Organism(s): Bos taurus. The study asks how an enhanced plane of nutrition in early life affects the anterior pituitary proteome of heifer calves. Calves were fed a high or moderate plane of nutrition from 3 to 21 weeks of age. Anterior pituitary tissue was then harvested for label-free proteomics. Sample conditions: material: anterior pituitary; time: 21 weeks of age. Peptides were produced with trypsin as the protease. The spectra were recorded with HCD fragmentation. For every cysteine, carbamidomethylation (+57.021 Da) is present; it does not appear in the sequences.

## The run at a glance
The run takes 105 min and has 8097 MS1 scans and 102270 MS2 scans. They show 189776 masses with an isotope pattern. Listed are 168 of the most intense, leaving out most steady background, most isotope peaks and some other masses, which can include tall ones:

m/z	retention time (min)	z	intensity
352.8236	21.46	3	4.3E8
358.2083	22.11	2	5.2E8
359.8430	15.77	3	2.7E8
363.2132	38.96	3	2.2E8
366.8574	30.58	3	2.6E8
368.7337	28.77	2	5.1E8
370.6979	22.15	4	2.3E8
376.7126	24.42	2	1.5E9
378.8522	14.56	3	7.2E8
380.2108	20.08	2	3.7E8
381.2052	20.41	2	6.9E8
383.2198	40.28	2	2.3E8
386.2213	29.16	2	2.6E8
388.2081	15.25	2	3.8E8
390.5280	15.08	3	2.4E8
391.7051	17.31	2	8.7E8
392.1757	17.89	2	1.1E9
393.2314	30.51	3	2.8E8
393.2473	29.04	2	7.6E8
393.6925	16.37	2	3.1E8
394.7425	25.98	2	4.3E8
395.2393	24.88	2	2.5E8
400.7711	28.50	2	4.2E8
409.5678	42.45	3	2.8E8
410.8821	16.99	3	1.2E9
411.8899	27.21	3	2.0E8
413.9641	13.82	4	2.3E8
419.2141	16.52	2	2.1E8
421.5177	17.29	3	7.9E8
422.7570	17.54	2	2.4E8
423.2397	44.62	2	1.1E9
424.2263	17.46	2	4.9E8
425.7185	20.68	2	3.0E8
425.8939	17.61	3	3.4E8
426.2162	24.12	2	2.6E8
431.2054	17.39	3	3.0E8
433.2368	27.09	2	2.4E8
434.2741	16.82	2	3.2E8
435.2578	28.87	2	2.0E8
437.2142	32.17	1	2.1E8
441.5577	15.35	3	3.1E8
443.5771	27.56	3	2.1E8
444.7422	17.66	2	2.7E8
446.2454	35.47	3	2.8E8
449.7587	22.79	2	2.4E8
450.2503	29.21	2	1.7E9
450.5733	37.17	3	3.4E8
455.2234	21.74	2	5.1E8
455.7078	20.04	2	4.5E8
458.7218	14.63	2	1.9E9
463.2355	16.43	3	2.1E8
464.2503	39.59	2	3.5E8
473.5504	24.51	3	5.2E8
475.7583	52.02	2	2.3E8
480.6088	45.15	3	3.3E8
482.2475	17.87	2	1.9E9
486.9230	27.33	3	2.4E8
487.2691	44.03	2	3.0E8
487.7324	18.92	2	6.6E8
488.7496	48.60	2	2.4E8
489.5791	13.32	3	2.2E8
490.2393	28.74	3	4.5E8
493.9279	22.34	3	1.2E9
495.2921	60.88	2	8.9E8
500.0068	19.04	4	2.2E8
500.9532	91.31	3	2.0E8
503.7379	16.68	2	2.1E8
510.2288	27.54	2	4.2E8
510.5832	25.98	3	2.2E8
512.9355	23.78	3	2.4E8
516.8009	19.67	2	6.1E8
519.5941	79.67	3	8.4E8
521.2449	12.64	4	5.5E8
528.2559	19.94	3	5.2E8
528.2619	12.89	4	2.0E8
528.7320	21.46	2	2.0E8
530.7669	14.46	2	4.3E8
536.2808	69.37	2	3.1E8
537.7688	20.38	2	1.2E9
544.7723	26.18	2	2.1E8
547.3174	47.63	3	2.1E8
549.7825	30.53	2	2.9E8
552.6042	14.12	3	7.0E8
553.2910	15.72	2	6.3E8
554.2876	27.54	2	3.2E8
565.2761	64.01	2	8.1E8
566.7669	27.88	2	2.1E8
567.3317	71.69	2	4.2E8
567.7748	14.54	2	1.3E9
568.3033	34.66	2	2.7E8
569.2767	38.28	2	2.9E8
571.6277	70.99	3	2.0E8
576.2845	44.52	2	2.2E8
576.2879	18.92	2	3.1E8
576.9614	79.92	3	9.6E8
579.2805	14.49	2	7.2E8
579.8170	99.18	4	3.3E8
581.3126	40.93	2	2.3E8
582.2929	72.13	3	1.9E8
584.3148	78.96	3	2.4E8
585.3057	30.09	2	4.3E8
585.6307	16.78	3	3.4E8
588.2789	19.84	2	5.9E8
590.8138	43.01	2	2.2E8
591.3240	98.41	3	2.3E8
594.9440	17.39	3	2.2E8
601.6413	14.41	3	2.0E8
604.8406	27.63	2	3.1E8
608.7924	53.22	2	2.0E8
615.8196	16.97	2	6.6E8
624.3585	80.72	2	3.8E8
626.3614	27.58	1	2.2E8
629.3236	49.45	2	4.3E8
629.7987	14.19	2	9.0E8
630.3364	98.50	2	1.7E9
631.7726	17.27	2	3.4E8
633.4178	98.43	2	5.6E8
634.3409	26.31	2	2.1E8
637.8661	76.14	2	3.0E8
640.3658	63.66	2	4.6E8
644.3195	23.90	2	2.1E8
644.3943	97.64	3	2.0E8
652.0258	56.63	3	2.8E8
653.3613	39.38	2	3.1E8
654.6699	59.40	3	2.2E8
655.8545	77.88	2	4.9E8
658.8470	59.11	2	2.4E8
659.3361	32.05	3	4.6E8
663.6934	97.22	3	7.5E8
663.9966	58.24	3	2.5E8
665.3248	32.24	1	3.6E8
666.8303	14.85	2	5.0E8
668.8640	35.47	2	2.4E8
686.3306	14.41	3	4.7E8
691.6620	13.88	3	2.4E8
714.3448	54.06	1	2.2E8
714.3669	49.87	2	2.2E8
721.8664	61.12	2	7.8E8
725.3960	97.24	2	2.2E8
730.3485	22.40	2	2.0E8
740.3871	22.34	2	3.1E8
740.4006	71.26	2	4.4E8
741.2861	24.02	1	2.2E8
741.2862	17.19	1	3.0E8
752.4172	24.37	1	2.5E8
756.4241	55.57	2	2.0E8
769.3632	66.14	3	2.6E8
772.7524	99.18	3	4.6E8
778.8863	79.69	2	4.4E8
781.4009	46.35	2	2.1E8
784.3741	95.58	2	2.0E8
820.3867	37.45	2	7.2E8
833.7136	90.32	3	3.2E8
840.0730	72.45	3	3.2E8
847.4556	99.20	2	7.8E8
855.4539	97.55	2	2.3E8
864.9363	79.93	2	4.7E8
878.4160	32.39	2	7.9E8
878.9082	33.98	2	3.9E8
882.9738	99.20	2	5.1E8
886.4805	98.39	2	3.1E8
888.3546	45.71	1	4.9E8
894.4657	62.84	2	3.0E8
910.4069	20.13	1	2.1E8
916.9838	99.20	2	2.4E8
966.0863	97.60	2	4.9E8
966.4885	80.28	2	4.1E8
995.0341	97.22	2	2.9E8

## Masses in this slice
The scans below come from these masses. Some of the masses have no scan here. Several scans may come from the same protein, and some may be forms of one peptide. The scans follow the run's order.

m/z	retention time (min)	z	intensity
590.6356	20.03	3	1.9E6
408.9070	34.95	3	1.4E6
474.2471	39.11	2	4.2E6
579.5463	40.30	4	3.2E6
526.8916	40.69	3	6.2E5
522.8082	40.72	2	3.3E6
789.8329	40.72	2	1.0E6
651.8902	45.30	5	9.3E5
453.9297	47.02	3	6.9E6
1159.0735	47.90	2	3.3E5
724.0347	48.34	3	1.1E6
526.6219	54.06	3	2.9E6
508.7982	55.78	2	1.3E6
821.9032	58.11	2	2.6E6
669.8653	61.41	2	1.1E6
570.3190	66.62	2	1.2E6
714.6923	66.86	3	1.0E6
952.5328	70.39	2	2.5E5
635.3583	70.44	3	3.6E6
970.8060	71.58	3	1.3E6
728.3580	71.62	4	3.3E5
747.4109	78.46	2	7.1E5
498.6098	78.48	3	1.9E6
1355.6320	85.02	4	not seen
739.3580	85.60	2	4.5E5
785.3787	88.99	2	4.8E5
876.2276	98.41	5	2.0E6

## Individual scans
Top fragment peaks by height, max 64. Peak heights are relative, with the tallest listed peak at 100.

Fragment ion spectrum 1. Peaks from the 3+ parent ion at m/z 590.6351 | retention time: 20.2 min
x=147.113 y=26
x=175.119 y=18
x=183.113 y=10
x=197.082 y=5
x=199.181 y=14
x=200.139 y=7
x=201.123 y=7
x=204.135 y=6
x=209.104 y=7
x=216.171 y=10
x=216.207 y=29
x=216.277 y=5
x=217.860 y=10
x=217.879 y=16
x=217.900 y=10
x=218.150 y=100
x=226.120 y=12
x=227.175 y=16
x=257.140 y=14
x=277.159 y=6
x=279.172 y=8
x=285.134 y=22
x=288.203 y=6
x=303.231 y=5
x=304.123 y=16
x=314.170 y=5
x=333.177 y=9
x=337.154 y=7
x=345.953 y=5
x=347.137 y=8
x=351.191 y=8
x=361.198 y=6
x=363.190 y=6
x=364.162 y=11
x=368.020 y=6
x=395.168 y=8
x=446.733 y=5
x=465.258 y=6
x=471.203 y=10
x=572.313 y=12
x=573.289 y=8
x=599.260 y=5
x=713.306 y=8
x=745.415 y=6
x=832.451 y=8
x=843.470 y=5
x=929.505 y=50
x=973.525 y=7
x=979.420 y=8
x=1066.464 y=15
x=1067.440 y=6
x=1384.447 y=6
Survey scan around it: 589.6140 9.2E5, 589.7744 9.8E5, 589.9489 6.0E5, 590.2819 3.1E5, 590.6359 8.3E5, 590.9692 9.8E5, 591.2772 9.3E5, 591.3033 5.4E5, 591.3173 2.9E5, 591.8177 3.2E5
Match: HFGEQNKPSSQEILR
Estimated confidence: confident, 99%
Source protein: Pituitary-specific positive transcription factor 1 (POU1F1, P10036)
Fragment ions:
y1 175.119
a2 257.140
b2 285.134
y2 288.203
y8++ 465.258
b4 471.203
b5 599.260
b6 713.306
y6 745.415
y7 832.451
y8 929.505

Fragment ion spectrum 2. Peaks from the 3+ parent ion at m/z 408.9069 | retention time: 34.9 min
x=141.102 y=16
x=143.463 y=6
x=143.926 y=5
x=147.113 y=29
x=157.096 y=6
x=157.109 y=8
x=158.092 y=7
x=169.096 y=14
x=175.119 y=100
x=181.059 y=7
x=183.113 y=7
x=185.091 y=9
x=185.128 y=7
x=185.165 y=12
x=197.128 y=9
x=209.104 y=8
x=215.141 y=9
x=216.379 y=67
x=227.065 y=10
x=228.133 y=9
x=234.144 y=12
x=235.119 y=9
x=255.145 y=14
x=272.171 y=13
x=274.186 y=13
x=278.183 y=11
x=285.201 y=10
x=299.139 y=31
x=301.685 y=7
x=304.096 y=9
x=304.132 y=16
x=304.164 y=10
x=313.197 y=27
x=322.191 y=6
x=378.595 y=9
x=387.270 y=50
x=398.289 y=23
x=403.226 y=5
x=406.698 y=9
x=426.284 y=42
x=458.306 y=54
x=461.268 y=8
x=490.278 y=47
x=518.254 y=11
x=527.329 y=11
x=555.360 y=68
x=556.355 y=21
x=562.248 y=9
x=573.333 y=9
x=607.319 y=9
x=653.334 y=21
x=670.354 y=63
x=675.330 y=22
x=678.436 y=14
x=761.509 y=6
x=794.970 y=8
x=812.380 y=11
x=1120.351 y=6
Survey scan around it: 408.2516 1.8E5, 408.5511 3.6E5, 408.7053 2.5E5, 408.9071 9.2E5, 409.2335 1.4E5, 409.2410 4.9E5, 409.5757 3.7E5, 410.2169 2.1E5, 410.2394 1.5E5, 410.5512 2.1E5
Match: RGVIEDPALVR
Estimated confidence: confident, 99%
Source protein: NADH dehydrogenase [ubiquinone] 1 beta subcomplex subunit 4 (NDUFB4, P48305)
Fragment ions:
int. PA-CO 141.102
int. GV 157.096
y1-H2O 157.109
y1-NH3 158.092
int. PA 169.096
y1 175.119
int. AL 185.128
y2 274.186
y5++ 278.183
a3 285.201
b3 313.197
y3 387.270
a4 398.289
p-NH3+++ 403.226
b4 426.284
y4 458.306
y5 555.360
b6 670.354

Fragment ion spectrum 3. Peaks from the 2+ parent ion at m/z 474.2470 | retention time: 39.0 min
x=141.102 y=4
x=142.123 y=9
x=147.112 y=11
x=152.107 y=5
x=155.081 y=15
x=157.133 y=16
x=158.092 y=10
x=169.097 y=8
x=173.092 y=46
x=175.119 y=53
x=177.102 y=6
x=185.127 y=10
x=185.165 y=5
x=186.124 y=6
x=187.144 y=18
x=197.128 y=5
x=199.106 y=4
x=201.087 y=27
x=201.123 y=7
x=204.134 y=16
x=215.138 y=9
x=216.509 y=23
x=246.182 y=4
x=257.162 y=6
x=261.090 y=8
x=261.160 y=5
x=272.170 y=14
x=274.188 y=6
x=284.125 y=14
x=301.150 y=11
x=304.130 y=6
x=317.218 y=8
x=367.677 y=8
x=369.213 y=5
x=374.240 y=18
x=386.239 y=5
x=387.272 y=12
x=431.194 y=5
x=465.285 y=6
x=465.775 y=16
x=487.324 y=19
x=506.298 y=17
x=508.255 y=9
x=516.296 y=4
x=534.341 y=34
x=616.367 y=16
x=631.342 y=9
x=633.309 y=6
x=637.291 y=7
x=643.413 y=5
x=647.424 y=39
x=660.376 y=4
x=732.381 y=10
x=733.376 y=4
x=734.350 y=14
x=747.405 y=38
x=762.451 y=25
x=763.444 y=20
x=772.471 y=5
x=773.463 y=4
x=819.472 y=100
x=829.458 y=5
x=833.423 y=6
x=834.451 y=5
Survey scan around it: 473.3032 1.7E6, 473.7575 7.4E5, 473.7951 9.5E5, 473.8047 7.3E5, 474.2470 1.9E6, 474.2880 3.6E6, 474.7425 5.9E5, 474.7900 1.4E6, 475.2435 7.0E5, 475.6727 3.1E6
Match: AEMELGLGK
Estimated confidence: confident, 99%
Source protein: hexokinase (HK1, A0A3Q1M0F0)
Fragment ions:
y1 147.112
a2 173.092
b2 201.087
y2 204.134
a3 304.130
y3 317.218
y4 374.240
int. MELG 431.194
y5 487.324
y6 616.367
y7 747.405
Probable second peptide in the scan: KGDIFLVR, charge 2, m/z 474.29; its peaks: y1 175.119, b2 186.124, y2 274.188, b3 301.150, y3 387.272, y4 534.341, y5 647.424, y6 762.451, y7 819.472

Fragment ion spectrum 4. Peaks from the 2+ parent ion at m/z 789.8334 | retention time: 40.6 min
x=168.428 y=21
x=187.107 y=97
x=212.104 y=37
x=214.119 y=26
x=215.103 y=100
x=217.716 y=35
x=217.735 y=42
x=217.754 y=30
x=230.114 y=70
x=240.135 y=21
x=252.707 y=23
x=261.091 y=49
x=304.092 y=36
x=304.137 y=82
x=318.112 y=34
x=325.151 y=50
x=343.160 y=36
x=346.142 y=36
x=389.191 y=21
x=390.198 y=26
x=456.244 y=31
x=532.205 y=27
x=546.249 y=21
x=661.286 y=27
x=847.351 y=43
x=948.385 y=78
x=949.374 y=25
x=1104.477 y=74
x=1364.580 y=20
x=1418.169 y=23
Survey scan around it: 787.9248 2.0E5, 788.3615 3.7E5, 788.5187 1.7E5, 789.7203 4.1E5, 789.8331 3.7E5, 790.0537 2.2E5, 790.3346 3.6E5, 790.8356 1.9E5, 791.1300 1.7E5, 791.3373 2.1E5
Match: DVMEGVTADDHMMK
Estimated confidence: confident, 99%
Source protein: DBIRD complex subunit ZNF326 (ZNF326, F1MJM0)
Fragment ions:
a2 187.107
b2 215.103
int. ME 261.091
int. MEG 318.112
b3 346.142
b5 532.205
y4 546.249
y5 661.286
y7 847.351
y8 948.385
y10 1104.477
y12 1364.580

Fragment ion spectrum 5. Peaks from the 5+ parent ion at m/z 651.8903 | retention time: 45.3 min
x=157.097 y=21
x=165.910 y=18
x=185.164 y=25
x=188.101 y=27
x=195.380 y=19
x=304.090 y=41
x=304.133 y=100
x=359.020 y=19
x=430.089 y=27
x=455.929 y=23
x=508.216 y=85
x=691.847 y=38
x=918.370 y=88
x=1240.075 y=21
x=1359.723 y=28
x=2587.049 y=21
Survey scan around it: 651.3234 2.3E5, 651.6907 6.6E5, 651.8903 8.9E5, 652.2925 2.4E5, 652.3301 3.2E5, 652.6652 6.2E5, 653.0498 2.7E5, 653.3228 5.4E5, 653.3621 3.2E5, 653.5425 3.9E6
Match: GVVSDHCYPFSGHGRDEAVPAPPCMMHSR isolated at M+2
Estimated confidence: tentative, 60%
Alternatives: none of these, tentative, 40%
Source protein: Tubulointerstitial nephritis antigen like 1 (TINAGL1, E1B9H1), if the peptide is right
Fragment ions:
b2 157.097
b9++ 508.216
b8 918.370

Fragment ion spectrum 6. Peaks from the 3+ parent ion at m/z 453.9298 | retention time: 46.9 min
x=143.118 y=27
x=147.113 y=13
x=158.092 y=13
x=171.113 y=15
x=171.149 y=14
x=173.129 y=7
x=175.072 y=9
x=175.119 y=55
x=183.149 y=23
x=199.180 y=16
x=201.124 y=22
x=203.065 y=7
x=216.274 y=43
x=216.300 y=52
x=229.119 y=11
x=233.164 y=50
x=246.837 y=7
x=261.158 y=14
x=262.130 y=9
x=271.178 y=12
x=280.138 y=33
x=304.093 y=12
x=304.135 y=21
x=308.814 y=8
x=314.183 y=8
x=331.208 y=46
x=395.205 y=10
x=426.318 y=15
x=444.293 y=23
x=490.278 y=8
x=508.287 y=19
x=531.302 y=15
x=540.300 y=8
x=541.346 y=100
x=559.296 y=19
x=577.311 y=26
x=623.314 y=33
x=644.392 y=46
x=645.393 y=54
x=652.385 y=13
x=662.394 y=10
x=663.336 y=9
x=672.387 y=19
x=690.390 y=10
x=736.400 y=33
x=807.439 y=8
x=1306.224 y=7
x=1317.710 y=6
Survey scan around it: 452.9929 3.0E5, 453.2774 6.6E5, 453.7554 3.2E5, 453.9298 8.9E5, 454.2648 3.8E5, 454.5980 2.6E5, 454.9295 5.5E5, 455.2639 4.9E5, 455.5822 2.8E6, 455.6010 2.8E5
Match: AAHPLSIEPIGVR
Estimated confidence: confident, 99%
Source protein: ferroxidase (CP, A0A3Q1NJB1)
Fragment ions:
y1-NH3 158.092
y1 175.119
b3-H2O 262.130
y5++ 271.178
b3 280.138
y3-NH3 314.183
y3 331.208
y4 444.293
b5 490.278
int. PLSIE 540.300
y5 541.346
b6-H2O 559.296
b6 577.311
y6-H2O 652.385
b7-H2O 672.387
b7 690.390

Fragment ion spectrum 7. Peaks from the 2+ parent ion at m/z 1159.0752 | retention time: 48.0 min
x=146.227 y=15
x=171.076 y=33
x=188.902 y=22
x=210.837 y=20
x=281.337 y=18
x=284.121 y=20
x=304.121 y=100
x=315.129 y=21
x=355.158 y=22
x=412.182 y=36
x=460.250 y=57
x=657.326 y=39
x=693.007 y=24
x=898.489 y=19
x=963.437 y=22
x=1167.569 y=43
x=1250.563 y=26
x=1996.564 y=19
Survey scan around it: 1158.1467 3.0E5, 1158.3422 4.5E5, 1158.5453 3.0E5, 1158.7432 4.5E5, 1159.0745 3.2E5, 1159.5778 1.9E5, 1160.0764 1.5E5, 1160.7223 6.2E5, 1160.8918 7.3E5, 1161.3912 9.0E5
Match: LLQSQIQQQTWTDEGTPSTR
Estimated confidence: tentative, 60%
Alternatives: none of these, tentative, 40%
Source protein: Leucyl-cystinyl aminopeptidase (LNPEP, A0A3Q1MG97), if the peptide is right
Fragment ions:
y4 460.250
y9 963.437
y11 1250.563

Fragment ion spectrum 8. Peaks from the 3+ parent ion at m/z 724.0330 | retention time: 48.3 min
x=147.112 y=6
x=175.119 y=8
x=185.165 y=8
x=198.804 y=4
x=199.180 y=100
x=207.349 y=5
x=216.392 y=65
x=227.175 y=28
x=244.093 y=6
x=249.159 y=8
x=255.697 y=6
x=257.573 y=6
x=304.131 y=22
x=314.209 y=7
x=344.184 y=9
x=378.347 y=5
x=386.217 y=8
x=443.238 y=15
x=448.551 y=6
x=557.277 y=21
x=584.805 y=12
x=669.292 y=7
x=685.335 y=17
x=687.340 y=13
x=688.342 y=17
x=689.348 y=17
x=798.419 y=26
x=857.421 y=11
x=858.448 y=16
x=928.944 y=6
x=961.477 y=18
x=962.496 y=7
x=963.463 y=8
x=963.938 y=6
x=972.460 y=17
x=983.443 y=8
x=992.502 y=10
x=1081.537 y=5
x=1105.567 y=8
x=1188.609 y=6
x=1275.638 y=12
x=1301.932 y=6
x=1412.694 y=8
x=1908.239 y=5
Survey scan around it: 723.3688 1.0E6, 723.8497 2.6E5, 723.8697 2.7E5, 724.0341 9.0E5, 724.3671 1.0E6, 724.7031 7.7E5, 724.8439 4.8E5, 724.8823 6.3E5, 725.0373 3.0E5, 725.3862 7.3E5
Match: LISVDTEHSNIYLQNGPNR
Estimated confidence: confident, 99%
Source protein: ferroxidase (CP, A0A3Q1NJB1)
Fragment ions:
y1 175.119
a2 199.180
b2 227.175
b3 314.209
y3 386.217
y4 443.238
y5 557.277
y6 685.335
y7 798.419
y16++ 928.944
y8 961.477
y17-H2O++ 963.463
y17-NH3++ 963.938
y17++ 972.460
y10 1188.609
y11 1275.638
y12 1412.694

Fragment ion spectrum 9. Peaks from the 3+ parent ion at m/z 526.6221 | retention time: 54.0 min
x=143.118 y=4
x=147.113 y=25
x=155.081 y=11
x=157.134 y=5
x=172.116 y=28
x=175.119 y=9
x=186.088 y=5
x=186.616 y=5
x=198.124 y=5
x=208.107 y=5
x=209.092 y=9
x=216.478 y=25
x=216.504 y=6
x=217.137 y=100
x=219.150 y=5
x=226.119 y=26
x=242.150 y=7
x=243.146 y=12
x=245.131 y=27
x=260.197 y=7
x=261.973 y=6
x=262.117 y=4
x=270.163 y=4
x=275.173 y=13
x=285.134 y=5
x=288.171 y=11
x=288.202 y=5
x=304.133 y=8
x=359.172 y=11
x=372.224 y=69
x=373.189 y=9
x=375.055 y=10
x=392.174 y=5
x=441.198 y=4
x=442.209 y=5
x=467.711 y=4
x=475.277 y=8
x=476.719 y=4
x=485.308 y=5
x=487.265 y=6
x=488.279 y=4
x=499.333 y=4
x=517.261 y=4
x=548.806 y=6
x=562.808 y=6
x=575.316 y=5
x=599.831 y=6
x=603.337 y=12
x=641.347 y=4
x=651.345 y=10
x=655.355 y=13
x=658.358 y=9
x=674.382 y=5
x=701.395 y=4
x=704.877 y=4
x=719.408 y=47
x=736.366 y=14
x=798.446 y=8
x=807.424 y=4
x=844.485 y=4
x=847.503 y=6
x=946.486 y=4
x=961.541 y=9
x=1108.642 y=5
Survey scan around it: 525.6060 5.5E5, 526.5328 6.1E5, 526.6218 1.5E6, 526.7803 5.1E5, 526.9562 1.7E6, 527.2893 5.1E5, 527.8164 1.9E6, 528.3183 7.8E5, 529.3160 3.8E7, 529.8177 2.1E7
Match: MIQPFNKPGGTFIK
Estimated confidence: confident, 99%
Source protein: DBIRD complex subunit ZNF326 (ZNF326, F1MJM0)
Fragment ions:
y1 147.113
a2 217.137
b2 245.131
y2 260.197
int. PFN 359.172
b3 373.189
int. PFNK 487.265
y11++ 603.337
y12-H2O++ 658.358
y7-H2O 701.395
y7 719.408
y8 847.503
y9 961.541

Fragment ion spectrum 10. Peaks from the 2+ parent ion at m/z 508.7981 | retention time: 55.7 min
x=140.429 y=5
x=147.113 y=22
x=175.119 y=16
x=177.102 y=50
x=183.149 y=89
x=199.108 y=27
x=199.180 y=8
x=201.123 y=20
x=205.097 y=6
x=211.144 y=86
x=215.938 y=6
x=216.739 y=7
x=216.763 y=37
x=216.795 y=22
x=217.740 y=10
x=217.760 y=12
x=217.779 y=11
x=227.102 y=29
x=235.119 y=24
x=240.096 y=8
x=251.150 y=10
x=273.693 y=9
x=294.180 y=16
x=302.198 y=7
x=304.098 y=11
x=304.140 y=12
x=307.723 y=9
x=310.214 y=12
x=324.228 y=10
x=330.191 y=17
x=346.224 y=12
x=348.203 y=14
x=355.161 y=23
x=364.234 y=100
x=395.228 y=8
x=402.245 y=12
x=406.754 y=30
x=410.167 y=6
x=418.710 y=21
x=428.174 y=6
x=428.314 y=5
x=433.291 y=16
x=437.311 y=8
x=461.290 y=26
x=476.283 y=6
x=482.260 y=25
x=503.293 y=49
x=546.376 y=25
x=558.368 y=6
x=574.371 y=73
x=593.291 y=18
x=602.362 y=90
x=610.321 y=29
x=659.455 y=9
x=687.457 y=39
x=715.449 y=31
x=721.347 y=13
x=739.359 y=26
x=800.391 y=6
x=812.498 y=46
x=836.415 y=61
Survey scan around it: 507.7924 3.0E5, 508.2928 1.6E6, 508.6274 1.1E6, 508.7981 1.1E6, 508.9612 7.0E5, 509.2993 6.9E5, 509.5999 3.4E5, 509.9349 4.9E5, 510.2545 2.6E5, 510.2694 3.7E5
Match: GFPLVTVQR
Estimated confidence: confident, 99%
Source protein: Leucyl-cystinyl aminopeptidase (LNPEP, A0A3Q1MG97)
Fragment ions:
y1 175.119
a2 177.102
b2 205.097
int. PLV 310.214
y3 402.245
y7++ 406.754
y4 503.293
y5 602.362
y6 715.449
y7 812.498

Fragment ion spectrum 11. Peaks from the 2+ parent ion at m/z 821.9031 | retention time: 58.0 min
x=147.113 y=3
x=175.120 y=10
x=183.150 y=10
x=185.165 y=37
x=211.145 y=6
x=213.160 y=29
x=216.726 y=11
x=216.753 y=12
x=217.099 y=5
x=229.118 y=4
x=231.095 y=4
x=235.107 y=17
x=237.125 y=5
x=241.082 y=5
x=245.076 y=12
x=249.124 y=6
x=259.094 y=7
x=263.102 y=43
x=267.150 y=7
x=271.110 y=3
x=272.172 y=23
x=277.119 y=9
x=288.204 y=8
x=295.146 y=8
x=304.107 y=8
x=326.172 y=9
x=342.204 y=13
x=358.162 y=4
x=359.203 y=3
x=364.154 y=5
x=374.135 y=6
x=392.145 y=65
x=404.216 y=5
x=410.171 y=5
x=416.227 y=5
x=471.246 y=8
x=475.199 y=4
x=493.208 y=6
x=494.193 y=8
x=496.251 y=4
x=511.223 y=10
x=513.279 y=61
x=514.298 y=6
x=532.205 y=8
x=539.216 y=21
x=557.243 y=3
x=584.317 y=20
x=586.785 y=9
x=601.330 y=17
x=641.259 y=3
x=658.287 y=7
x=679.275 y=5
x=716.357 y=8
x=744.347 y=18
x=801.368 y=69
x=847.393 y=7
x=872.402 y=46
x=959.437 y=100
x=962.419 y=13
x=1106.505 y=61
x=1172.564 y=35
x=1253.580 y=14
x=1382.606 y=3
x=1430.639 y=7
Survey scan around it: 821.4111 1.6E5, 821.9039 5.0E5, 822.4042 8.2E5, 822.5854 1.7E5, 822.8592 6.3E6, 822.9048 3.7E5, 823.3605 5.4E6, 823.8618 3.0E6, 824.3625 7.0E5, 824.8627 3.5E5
Match: LVEEPIDMDSPEIR
Estimated confidence: confident, 99%
Source protein: Pituitary-specific positive transcription factor 1 (POU1F1, P10036)
Fragment ions:
y1 175.120
a2 185.165
b2 213.160
y2 288.204
int. PID 326.172
b3 342.204
int. VEE 358.162
b4 471.246
y4 514.298
y10++ 586.785
y5 601.330
y6 716.357
y7 847.393
y8 962.419
y10 1172.564
y12 1430.639
Probable second peptide in the scan: FDEFFSAGCAPGSPR, charge 2, m/z 822.86; its peaks: b2 263.102, y2 272.172, y3 359.203, b3 392.145, y4 416.227, y5 513.279, b4 539.216, y6 584.317, y7 744.347, y8 801.368, y9 872.402, y10 959.437, y11 1106.505, y12 1253.580, y13 1382.606

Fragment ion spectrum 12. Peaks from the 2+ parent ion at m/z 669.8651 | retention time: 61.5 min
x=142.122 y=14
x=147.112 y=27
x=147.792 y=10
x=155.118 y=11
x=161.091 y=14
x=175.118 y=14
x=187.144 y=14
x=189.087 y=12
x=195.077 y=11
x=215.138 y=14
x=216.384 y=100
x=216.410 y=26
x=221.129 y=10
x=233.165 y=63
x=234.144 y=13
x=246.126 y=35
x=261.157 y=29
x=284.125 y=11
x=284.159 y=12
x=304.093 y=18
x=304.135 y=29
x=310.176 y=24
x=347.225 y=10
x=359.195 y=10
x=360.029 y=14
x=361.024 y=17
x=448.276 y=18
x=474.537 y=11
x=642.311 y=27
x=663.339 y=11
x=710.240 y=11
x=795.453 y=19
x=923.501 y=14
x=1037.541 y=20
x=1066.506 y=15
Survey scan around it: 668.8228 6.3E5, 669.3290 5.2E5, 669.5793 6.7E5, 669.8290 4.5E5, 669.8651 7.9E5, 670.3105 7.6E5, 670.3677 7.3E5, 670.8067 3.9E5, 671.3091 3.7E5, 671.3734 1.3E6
Match: TSLNQSLFTISK
Estimated confidence: confident, 99%
Source protein: Pituitary-specific positive transcription factor 1 (POU1F1, P10036)
Fragment ions:
y1 147.112
a2 161.091
b2 189.087
y2 234.144
b3-H2O 284.159
y3 347.225
y4 448.276
y7 795.453

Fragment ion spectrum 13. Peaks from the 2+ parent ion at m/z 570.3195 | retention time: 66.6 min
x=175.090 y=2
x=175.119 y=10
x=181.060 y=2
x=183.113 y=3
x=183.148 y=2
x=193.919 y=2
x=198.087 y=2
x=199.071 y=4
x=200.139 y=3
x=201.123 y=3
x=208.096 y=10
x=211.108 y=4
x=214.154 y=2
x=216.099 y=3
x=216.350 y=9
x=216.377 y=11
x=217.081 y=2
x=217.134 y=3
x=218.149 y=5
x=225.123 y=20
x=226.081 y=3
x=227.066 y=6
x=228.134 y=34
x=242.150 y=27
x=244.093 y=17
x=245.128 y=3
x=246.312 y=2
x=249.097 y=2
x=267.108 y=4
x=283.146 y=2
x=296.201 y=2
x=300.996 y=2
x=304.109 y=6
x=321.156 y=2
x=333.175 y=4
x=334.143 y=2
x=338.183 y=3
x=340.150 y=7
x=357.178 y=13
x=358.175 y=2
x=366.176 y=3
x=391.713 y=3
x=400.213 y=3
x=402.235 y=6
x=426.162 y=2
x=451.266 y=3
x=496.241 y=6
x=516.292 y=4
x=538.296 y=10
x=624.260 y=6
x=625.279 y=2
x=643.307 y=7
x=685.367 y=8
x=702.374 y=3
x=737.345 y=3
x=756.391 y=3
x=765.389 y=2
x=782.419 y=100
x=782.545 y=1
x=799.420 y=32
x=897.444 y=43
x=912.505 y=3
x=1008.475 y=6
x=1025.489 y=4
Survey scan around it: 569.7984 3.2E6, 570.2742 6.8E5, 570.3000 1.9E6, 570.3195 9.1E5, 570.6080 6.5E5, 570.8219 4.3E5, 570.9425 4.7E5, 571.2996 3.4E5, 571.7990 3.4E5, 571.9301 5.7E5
Match: LNIPWNNIR
Estimated confidence: confident, 99%
Source protein: L-aminoadipate-semialdehyde dehydrogenase-phosphopantetheinyl transferase (AASDHPPT, A0A3Q1LL63)
Fragment ions:
y1 175.119
a2 200.139
b2-NH3 211.108
b2 228.134
y6++ 400.213
y4 516.292
y5 702.374
y6 799.420
y7 912.505
Probable second peptide in the scan: EHVEEISELFYDAK, charge 3, m/z 570.27; its peaks: y2 218.149, b2 267.108, y3 333.175, b3 366.176, y4 496.241, b5 624.260, y5 643.307, b6 737.345, y6 756.391

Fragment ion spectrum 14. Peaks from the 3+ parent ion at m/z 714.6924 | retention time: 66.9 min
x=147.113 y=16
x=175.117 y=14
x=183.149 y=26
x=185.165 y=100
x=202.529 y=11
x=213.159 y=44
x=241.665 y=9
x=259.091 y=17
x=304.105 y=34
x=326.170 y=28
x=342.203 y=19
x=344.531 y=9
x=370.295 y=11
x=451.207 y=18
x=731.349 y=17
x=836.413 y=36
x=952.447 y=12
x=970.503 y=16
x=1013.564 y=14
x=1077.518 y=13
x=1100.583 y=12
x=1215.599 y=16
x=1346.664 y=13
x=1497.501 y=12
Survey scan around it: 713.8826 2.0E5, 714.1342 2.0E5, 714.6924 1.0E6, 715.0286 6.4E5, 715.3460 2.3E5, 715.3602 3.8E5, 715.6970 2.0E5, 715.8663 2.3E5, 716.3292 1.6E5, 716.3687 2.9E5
Relative to scan 11, the neutral mass is about 499.26 Da heavier. Shared peaks include scan 11's b2 and b3. Shifted by that mass, divided by the ion's charge: scan 11's y4 to 1013.564 (y8 here), y5 to 1100.583 (y9 here), y7 to 1346.664 (y11 here), y10++ to 836.413 (y14++ here).
Match: LVEEPIDMDSPEIRELEK
Estimated confidence: confident, 99%
Source protein: Pituitary-specific positive transcription factor 1 (POU1F1, P10036)
Fragment ions:
y1 147.113
a2 185.165
b2 213.159
int. EE 259.091
int. PID 326.170
b3 342.203
y12++ 731.349
y14++ 836.413
y8 1013.564
y9 1100.583
y11 1346.664

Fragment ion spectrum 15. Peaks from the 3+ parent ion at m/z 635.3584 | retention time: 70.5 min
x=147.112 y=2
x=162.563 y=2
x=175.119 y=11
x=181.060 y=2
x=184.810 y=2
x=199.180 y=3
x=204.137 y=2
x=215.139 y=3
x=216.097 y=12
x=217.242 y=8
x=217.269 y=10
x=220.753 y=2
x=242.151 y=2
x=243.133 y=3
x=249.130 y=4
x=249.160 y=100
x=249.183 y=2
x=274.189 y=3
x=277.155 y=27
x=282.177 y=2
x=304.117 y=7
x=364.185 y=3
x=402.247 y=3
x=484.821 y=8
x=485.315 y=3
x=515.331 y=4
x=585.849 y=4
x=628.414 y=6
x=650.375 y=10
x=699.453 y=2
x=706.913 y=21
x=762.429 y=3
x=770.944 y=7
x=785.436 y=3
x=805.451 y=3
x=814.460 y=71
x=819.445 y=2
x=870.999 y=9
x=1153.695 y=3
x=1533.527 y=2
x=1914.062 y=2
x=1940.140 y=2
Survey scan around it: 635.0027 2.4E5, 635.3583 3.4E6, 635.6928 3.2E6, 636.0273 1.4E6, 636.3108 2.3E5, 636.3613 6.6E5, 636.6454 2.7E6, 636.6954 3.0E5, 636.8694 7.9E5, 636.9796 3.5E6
Match: YLSQIESDRLALLQVR
Estimated confidence: confident, 99%
Source protein: hexokinase (HK1, A0A3Q1M0F0)
Fragment ions:
y1 175.119
int. IE-CO 215.139
int. SQ 216.097
int. QI 242.151
int. IE 243.133
a2 249.160
y2 274.189
b2 277.155
b3 364.185
y3 402.247
y8++ 484.821
y4 515.331
y10++ 585.849
y5 628.414
y11++ 650.375
y6 699.453
y12++ 706.913
y13-NH3++ 762.429
y13++ 770.944
y14-H2O++ 805.451
y14++ 814.460
y15++ 870.999

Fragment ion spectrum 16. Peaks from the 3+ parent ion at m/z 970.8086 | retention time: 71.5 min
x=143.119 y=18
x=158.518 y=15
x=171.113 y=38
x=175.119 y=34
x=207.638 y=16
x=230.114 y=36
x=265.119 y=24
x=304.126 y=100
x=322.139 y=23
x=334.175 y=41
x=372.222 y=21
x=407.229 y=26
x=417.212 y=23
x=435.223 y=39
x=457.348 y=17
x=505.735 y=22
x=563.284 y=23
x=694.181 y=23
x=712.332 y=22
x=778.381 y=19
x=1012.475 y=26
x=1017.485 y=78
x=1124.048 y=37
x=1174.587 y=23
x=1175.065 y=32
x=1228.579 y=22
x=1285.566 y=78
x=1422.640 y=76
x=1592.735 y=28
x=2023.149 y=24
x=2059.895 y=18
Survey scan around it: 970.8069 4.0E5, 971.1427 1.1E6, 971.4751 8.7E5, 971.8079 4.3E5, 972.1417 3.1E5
Match: LGYTQTNVGEALAAVHGSEFSQTTICR
Estimated confidence: confident, 99%
Source protein: Pituitary-specific positive transcription factor 1 (POU1F1, P10036)
Fragment ions:
a2 143.119
b2 171.113
y1 175.119
int. TQ 230.114
int. YT 265.119
int. GYT 322.139
b3 334.175
a4 407.229
b4-H2O 417.212
b4 435.223
b5 563.284
b7 778.381
y8 1012.475
y19++ 1017.485
y21++ 1124.048
y22++ 1174.587
y10 1228.579
y11 1285.566
y12 1422.640
y14 1592.735

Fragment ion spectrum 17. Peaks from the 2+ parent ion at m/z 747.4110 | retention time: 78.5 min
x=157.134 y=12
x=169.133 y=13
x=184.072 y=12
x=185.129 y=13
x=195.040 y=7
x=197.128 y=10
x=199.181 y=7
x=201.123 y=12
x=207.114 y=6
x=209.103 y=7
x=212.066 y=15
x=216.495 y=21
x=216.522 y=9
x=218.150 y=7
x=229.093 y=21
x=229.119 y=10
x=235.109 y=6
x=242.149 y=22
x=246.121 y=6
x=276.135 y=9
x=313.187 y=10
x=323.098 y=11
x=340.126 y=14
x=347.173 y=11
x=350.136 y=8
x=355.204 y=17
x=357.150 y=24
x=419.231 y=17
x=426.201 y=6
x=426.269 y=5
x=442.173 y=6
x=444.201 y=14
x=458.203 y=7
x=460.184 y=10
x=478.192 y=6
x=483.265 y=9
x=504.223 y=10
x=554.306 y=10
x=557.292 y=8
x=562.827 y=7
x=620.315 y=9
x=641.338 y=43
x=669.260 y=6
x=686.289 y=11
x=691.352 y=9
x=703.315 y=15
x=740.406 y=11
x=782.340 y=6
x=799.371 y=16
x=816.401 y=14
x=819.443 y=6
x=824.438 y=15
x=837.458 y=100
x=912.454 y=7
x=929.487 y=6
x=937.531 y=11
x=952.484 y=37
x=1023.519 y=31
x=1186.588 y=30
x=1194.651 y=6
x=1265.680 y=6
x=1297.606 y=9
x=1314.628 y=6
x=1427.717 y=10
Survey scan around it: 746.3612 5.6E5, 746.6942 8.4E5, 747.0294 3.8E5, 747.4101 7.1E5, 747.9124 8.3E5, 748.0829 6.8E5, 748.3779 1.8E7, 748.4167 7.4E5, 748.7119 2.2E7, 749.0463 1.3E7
Match: DIASGLIGPLIHCK
Estimated confidence: fairly confident, 90%
Source protein: ferroxidase (CP, A0A3Q1NJB1)
Fragment ions:
a2 201.123
b2 229.119
b5-H2O 426.201
b5 444.201
y10++ 554.306
b6 557.292
b9 824.438
b10 937.531
y11 1194.651
y12 1265.680

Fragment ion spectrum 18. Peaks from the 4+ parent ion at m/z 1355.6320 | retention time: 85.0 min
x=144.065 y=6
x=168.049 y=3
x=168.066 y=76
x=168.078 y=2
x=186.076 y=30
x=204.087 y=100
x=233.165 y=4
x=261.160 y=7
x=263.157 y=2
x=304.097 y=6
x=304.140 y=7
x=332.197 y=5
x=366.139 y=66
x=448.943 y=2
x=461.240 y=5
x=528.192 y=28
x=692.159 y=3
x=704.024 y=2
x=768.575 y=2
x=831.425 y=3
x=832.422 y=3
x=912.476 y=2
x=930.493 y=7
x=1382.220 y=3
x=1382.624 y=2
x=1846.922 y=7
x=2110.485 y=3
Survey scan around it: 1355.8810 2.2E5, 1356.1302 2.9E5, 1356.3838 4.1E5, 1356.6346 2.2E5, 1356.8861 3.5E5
Match: no confident match

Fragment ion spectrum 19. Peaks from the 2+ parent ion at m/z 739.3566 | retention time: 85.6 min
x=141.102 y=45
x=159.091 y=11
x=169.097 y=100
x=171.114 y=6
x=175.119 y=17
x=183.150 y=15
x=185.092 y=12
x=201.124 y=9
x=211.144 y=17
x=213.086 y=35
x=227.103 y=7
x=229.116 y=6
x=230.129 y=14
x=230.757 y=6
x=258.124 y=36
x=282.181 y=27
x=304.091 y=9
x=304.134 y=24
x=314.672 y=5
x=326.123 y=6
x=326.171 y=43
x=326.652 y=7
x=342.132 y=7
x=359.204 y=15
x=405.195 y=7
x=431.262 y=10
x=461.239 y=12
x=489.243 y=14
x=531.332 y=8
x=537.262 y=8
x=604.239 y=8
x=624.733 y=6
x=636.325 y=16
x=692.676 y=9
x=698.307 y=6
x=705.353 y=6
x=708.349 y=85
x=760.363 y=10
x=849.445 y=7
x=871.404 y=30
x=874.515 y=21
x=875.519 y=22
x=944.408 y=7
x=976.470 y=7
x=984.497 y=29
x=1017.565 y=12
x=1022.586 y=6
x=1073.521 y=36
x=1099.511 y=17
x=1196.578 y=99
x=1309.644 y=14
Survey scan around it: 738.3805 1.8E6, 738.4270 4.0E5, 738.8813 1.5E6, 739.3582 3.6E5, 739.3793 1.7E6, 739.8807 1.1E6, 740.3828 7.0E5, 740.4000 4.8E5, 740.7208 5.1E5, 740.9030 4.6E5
Match: WAFPCGTWLPSR
Estimated confidence: fairly confident, 90%
Source protein: L-aminoadipate-semialdehyde dehydrogenase-phosphopantetheinyl transferase (AASDHPPT, A0A3Q1LL63)
Fragment ions:
W immonium 159.091
y1 175.119
a2 230.129
b2 258.124
y3 359.204
b3 405.195
y9++ 537.262
y8 976.470
y9 1073.521
Probable second peptide in the scan: APLPDLYPFGTMR, charge 2, m/z 739.38; its peaks: b2 169.097, b3 282.181, y6 708.349, y8 984.497, y10 1196.578

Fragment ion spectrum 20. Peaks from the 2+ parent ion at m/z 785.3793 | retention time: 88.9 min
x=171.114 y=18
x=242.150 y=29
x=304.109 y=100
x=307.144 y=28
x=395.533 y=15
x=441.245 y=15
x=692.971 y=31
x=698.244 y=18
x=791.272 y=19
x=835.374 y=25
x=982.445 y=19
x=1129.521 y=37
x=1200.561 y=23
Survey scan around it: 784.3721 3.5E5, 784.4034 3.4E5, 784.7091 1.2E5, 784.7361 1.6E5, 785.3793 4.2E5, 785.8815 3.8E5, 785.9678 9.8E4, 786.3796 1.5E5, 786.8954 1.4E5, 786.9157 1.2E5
Match: AGLQAFFWVQDCK
Estimated confidence: confident, 99%
Source protein: ferroxidase (CP, A0A3Q1NJB1)
Fragment ions:
int. GL 171.114
b3 242.150
y2 307.144
b5 441.245
y6 835.374
y7 982.445
y8 1129.521
y9 1200.561

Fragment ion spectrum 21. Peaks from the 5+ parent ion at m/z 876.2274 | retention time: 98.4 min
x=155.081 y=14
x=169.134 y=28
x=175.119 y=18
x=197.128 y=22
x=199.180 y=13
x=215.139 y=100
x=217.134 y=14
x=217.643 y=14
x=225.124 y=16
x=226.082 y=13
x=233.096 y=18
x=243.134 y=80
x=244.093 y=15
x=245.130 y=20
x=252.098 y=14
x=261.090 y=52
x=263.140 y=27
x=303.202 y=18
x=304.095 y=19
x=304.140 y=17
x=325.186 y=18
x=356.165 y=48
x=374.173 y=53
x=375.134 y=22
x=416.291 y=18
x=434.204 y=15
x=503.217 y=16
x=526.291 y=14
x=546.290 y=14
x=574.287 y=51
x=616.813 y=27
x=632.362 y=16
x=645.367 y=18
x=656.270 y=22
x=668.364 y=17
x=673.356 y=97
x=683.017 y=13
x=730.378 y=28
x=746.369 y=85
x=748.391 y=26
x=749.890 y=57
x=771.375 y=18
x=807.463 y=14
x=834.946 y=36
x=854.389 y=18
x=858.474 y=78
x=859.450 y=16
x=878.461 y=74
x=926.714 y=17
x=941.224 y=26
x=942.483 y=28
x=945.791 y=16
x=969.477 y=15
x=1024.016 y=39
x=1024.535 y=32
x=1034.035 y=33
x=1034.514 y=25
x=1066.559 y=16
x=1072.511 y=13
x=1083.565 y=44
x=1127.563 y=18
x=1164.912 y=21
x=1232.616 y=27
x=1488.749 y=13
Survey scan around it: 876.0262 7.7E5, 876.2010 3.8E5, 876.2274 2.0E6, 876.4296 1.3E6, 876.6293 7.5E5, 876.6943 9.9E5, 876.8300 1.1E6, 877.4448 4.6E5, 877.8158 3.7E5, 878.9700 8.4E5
Match: ELMENGPVQALMEVHEDFFLYQSGIYSHTPVSLGRPER isolated at M+1
Estimated confidence: fairly confident, 85%
Alternatives: none of these, doubtful, 15%
Source protein: Tubulointerstitial nephritis antigen like 1 (TINAGL1, E1B9H1)
Fragment ions:
y1 175.119
a2 215.139
b2-H2O 225.124
b2 243.134
int. PVQ 325.186
b3-H2O 356.165
b3 374.173
int. MEN 375.134
b4 503.217
b6-H2O 656.270
y12++ 668.364
y18+++ 683.017
y13++ 749.890
y15++ 834.946
y16++ 878.461
y17++ 942.483
y24+++ 945.791
y18++ 1024.016

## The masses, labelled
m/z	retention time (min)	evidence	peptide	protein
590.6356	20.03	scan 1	HFGEQNKPSSQEILR	POU1F1
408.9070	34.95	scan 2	RGVIEDPALVR	NDUFB4
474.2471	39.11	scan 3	AEMELGLGK	HK1
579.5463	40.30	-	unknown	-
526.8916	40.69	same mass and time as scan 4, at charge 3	DVMEGVTADDHMMK	ZNF326
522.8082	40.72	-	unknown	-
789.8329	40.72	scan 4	DVMEGVTADDHMMK	ZNF326
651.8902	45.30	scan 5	GVVSDHCYPFSGHGRDEAVPAPPCMMHSR isolated at M+2 (uncertain)	TINAGL1, if the peptide is right
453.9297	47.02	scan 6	AAHPLSIEPIGVR	ferroxidase (A0A3Q1NJB1)
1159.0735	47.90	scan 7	LLQSQIQQQTWTDEGTPSTR (uncertain)	LNPEP, if the peptide is right
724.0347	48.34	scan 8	LISVDTEHSNIYLQNGPNR	ferroxidase (A0A3Q1NJB1)
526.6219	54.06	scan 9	MIQPFNKPGGTFIK	ZNF326
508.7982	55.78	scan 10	GFPLVTVQR	LNPEP
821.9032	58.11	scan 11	LVEEPIDMDSPEIR	POU1F1
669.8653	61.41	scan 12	TSLNQSLFTISK	POU1F1
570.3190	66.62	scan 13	LNIPWNNIR	AASDHPPT
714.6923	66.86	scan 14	LVEEPIDMDSPEIRELEK	POU1F1
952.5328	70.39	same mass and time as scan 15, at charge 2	YLSQIESDRLALLQVR	HK1
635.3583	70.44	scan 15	YLSQIESDRLALLQVR	HK1
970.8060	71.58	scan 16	LGYTQTNVGEALAAVHGSEFSQTTICR	POU1F1
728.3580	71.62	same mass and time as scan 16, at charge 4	LGYTQTNVGEALAAVHGSEFSQTTICR	POU1F1
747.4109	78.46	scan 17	DIASGLIGPLIHCK	ferroxidase (A0A3Q1NJB1)
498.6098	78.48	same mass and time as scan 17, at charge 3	DIASGLIGPLIHCK	ferroxidase (A0A3Q1NJB1)
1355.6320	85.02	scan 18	unknown	-
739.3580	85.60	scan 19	WAFPCGTWLPSR	AASDHPPT
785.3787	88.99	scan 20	AGLQAFFWVQDCK	ferroxidase (A0A3Q1NJB1)
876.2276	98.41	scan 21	ELMENGPVQALMEVHEDFFLYQSGIYSHTPVSLGRPER isolated at M+1	TINAGL1

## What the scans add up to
- Scans 1, 11, 12, 14 and 16: 5 peptides of Pituitary-specific positive transcription factor 1 (POU1F1, P10036). These scans cover residues 117-134, 146-172, 232-246 and 274-285 of its 291 residues.
- Scans 3 and 15: 2 peptides of hexokinase (HK1, A0A3Q1M0F0). These scans cover residues 571-579 and 864-879 of its 995 residues.
- Scans 4 and 9: 2 peptides of DBIRD complex subunit ZNF326 (ZNF326, F1MJM0). These scans cover residues 241-254 and 388-401 of its 579 residues.
- Scans 6, 8, 17 and 20: 4 peptides of ferroxidase (CP, A0A3Q1NJB1). These scans cover residues 44-62, 188-201, 346-358 and 468-480 of its 1060 residues.
- Scans 13 and 19: 2 peptides of L-aminoadipate-semialdehyde dehydrogenase-phosphopantetheinyl transferase (AASDHPPT, A0A3Q1LL63). These scans cover residues 19-30 and 75-83 of its 309 residues.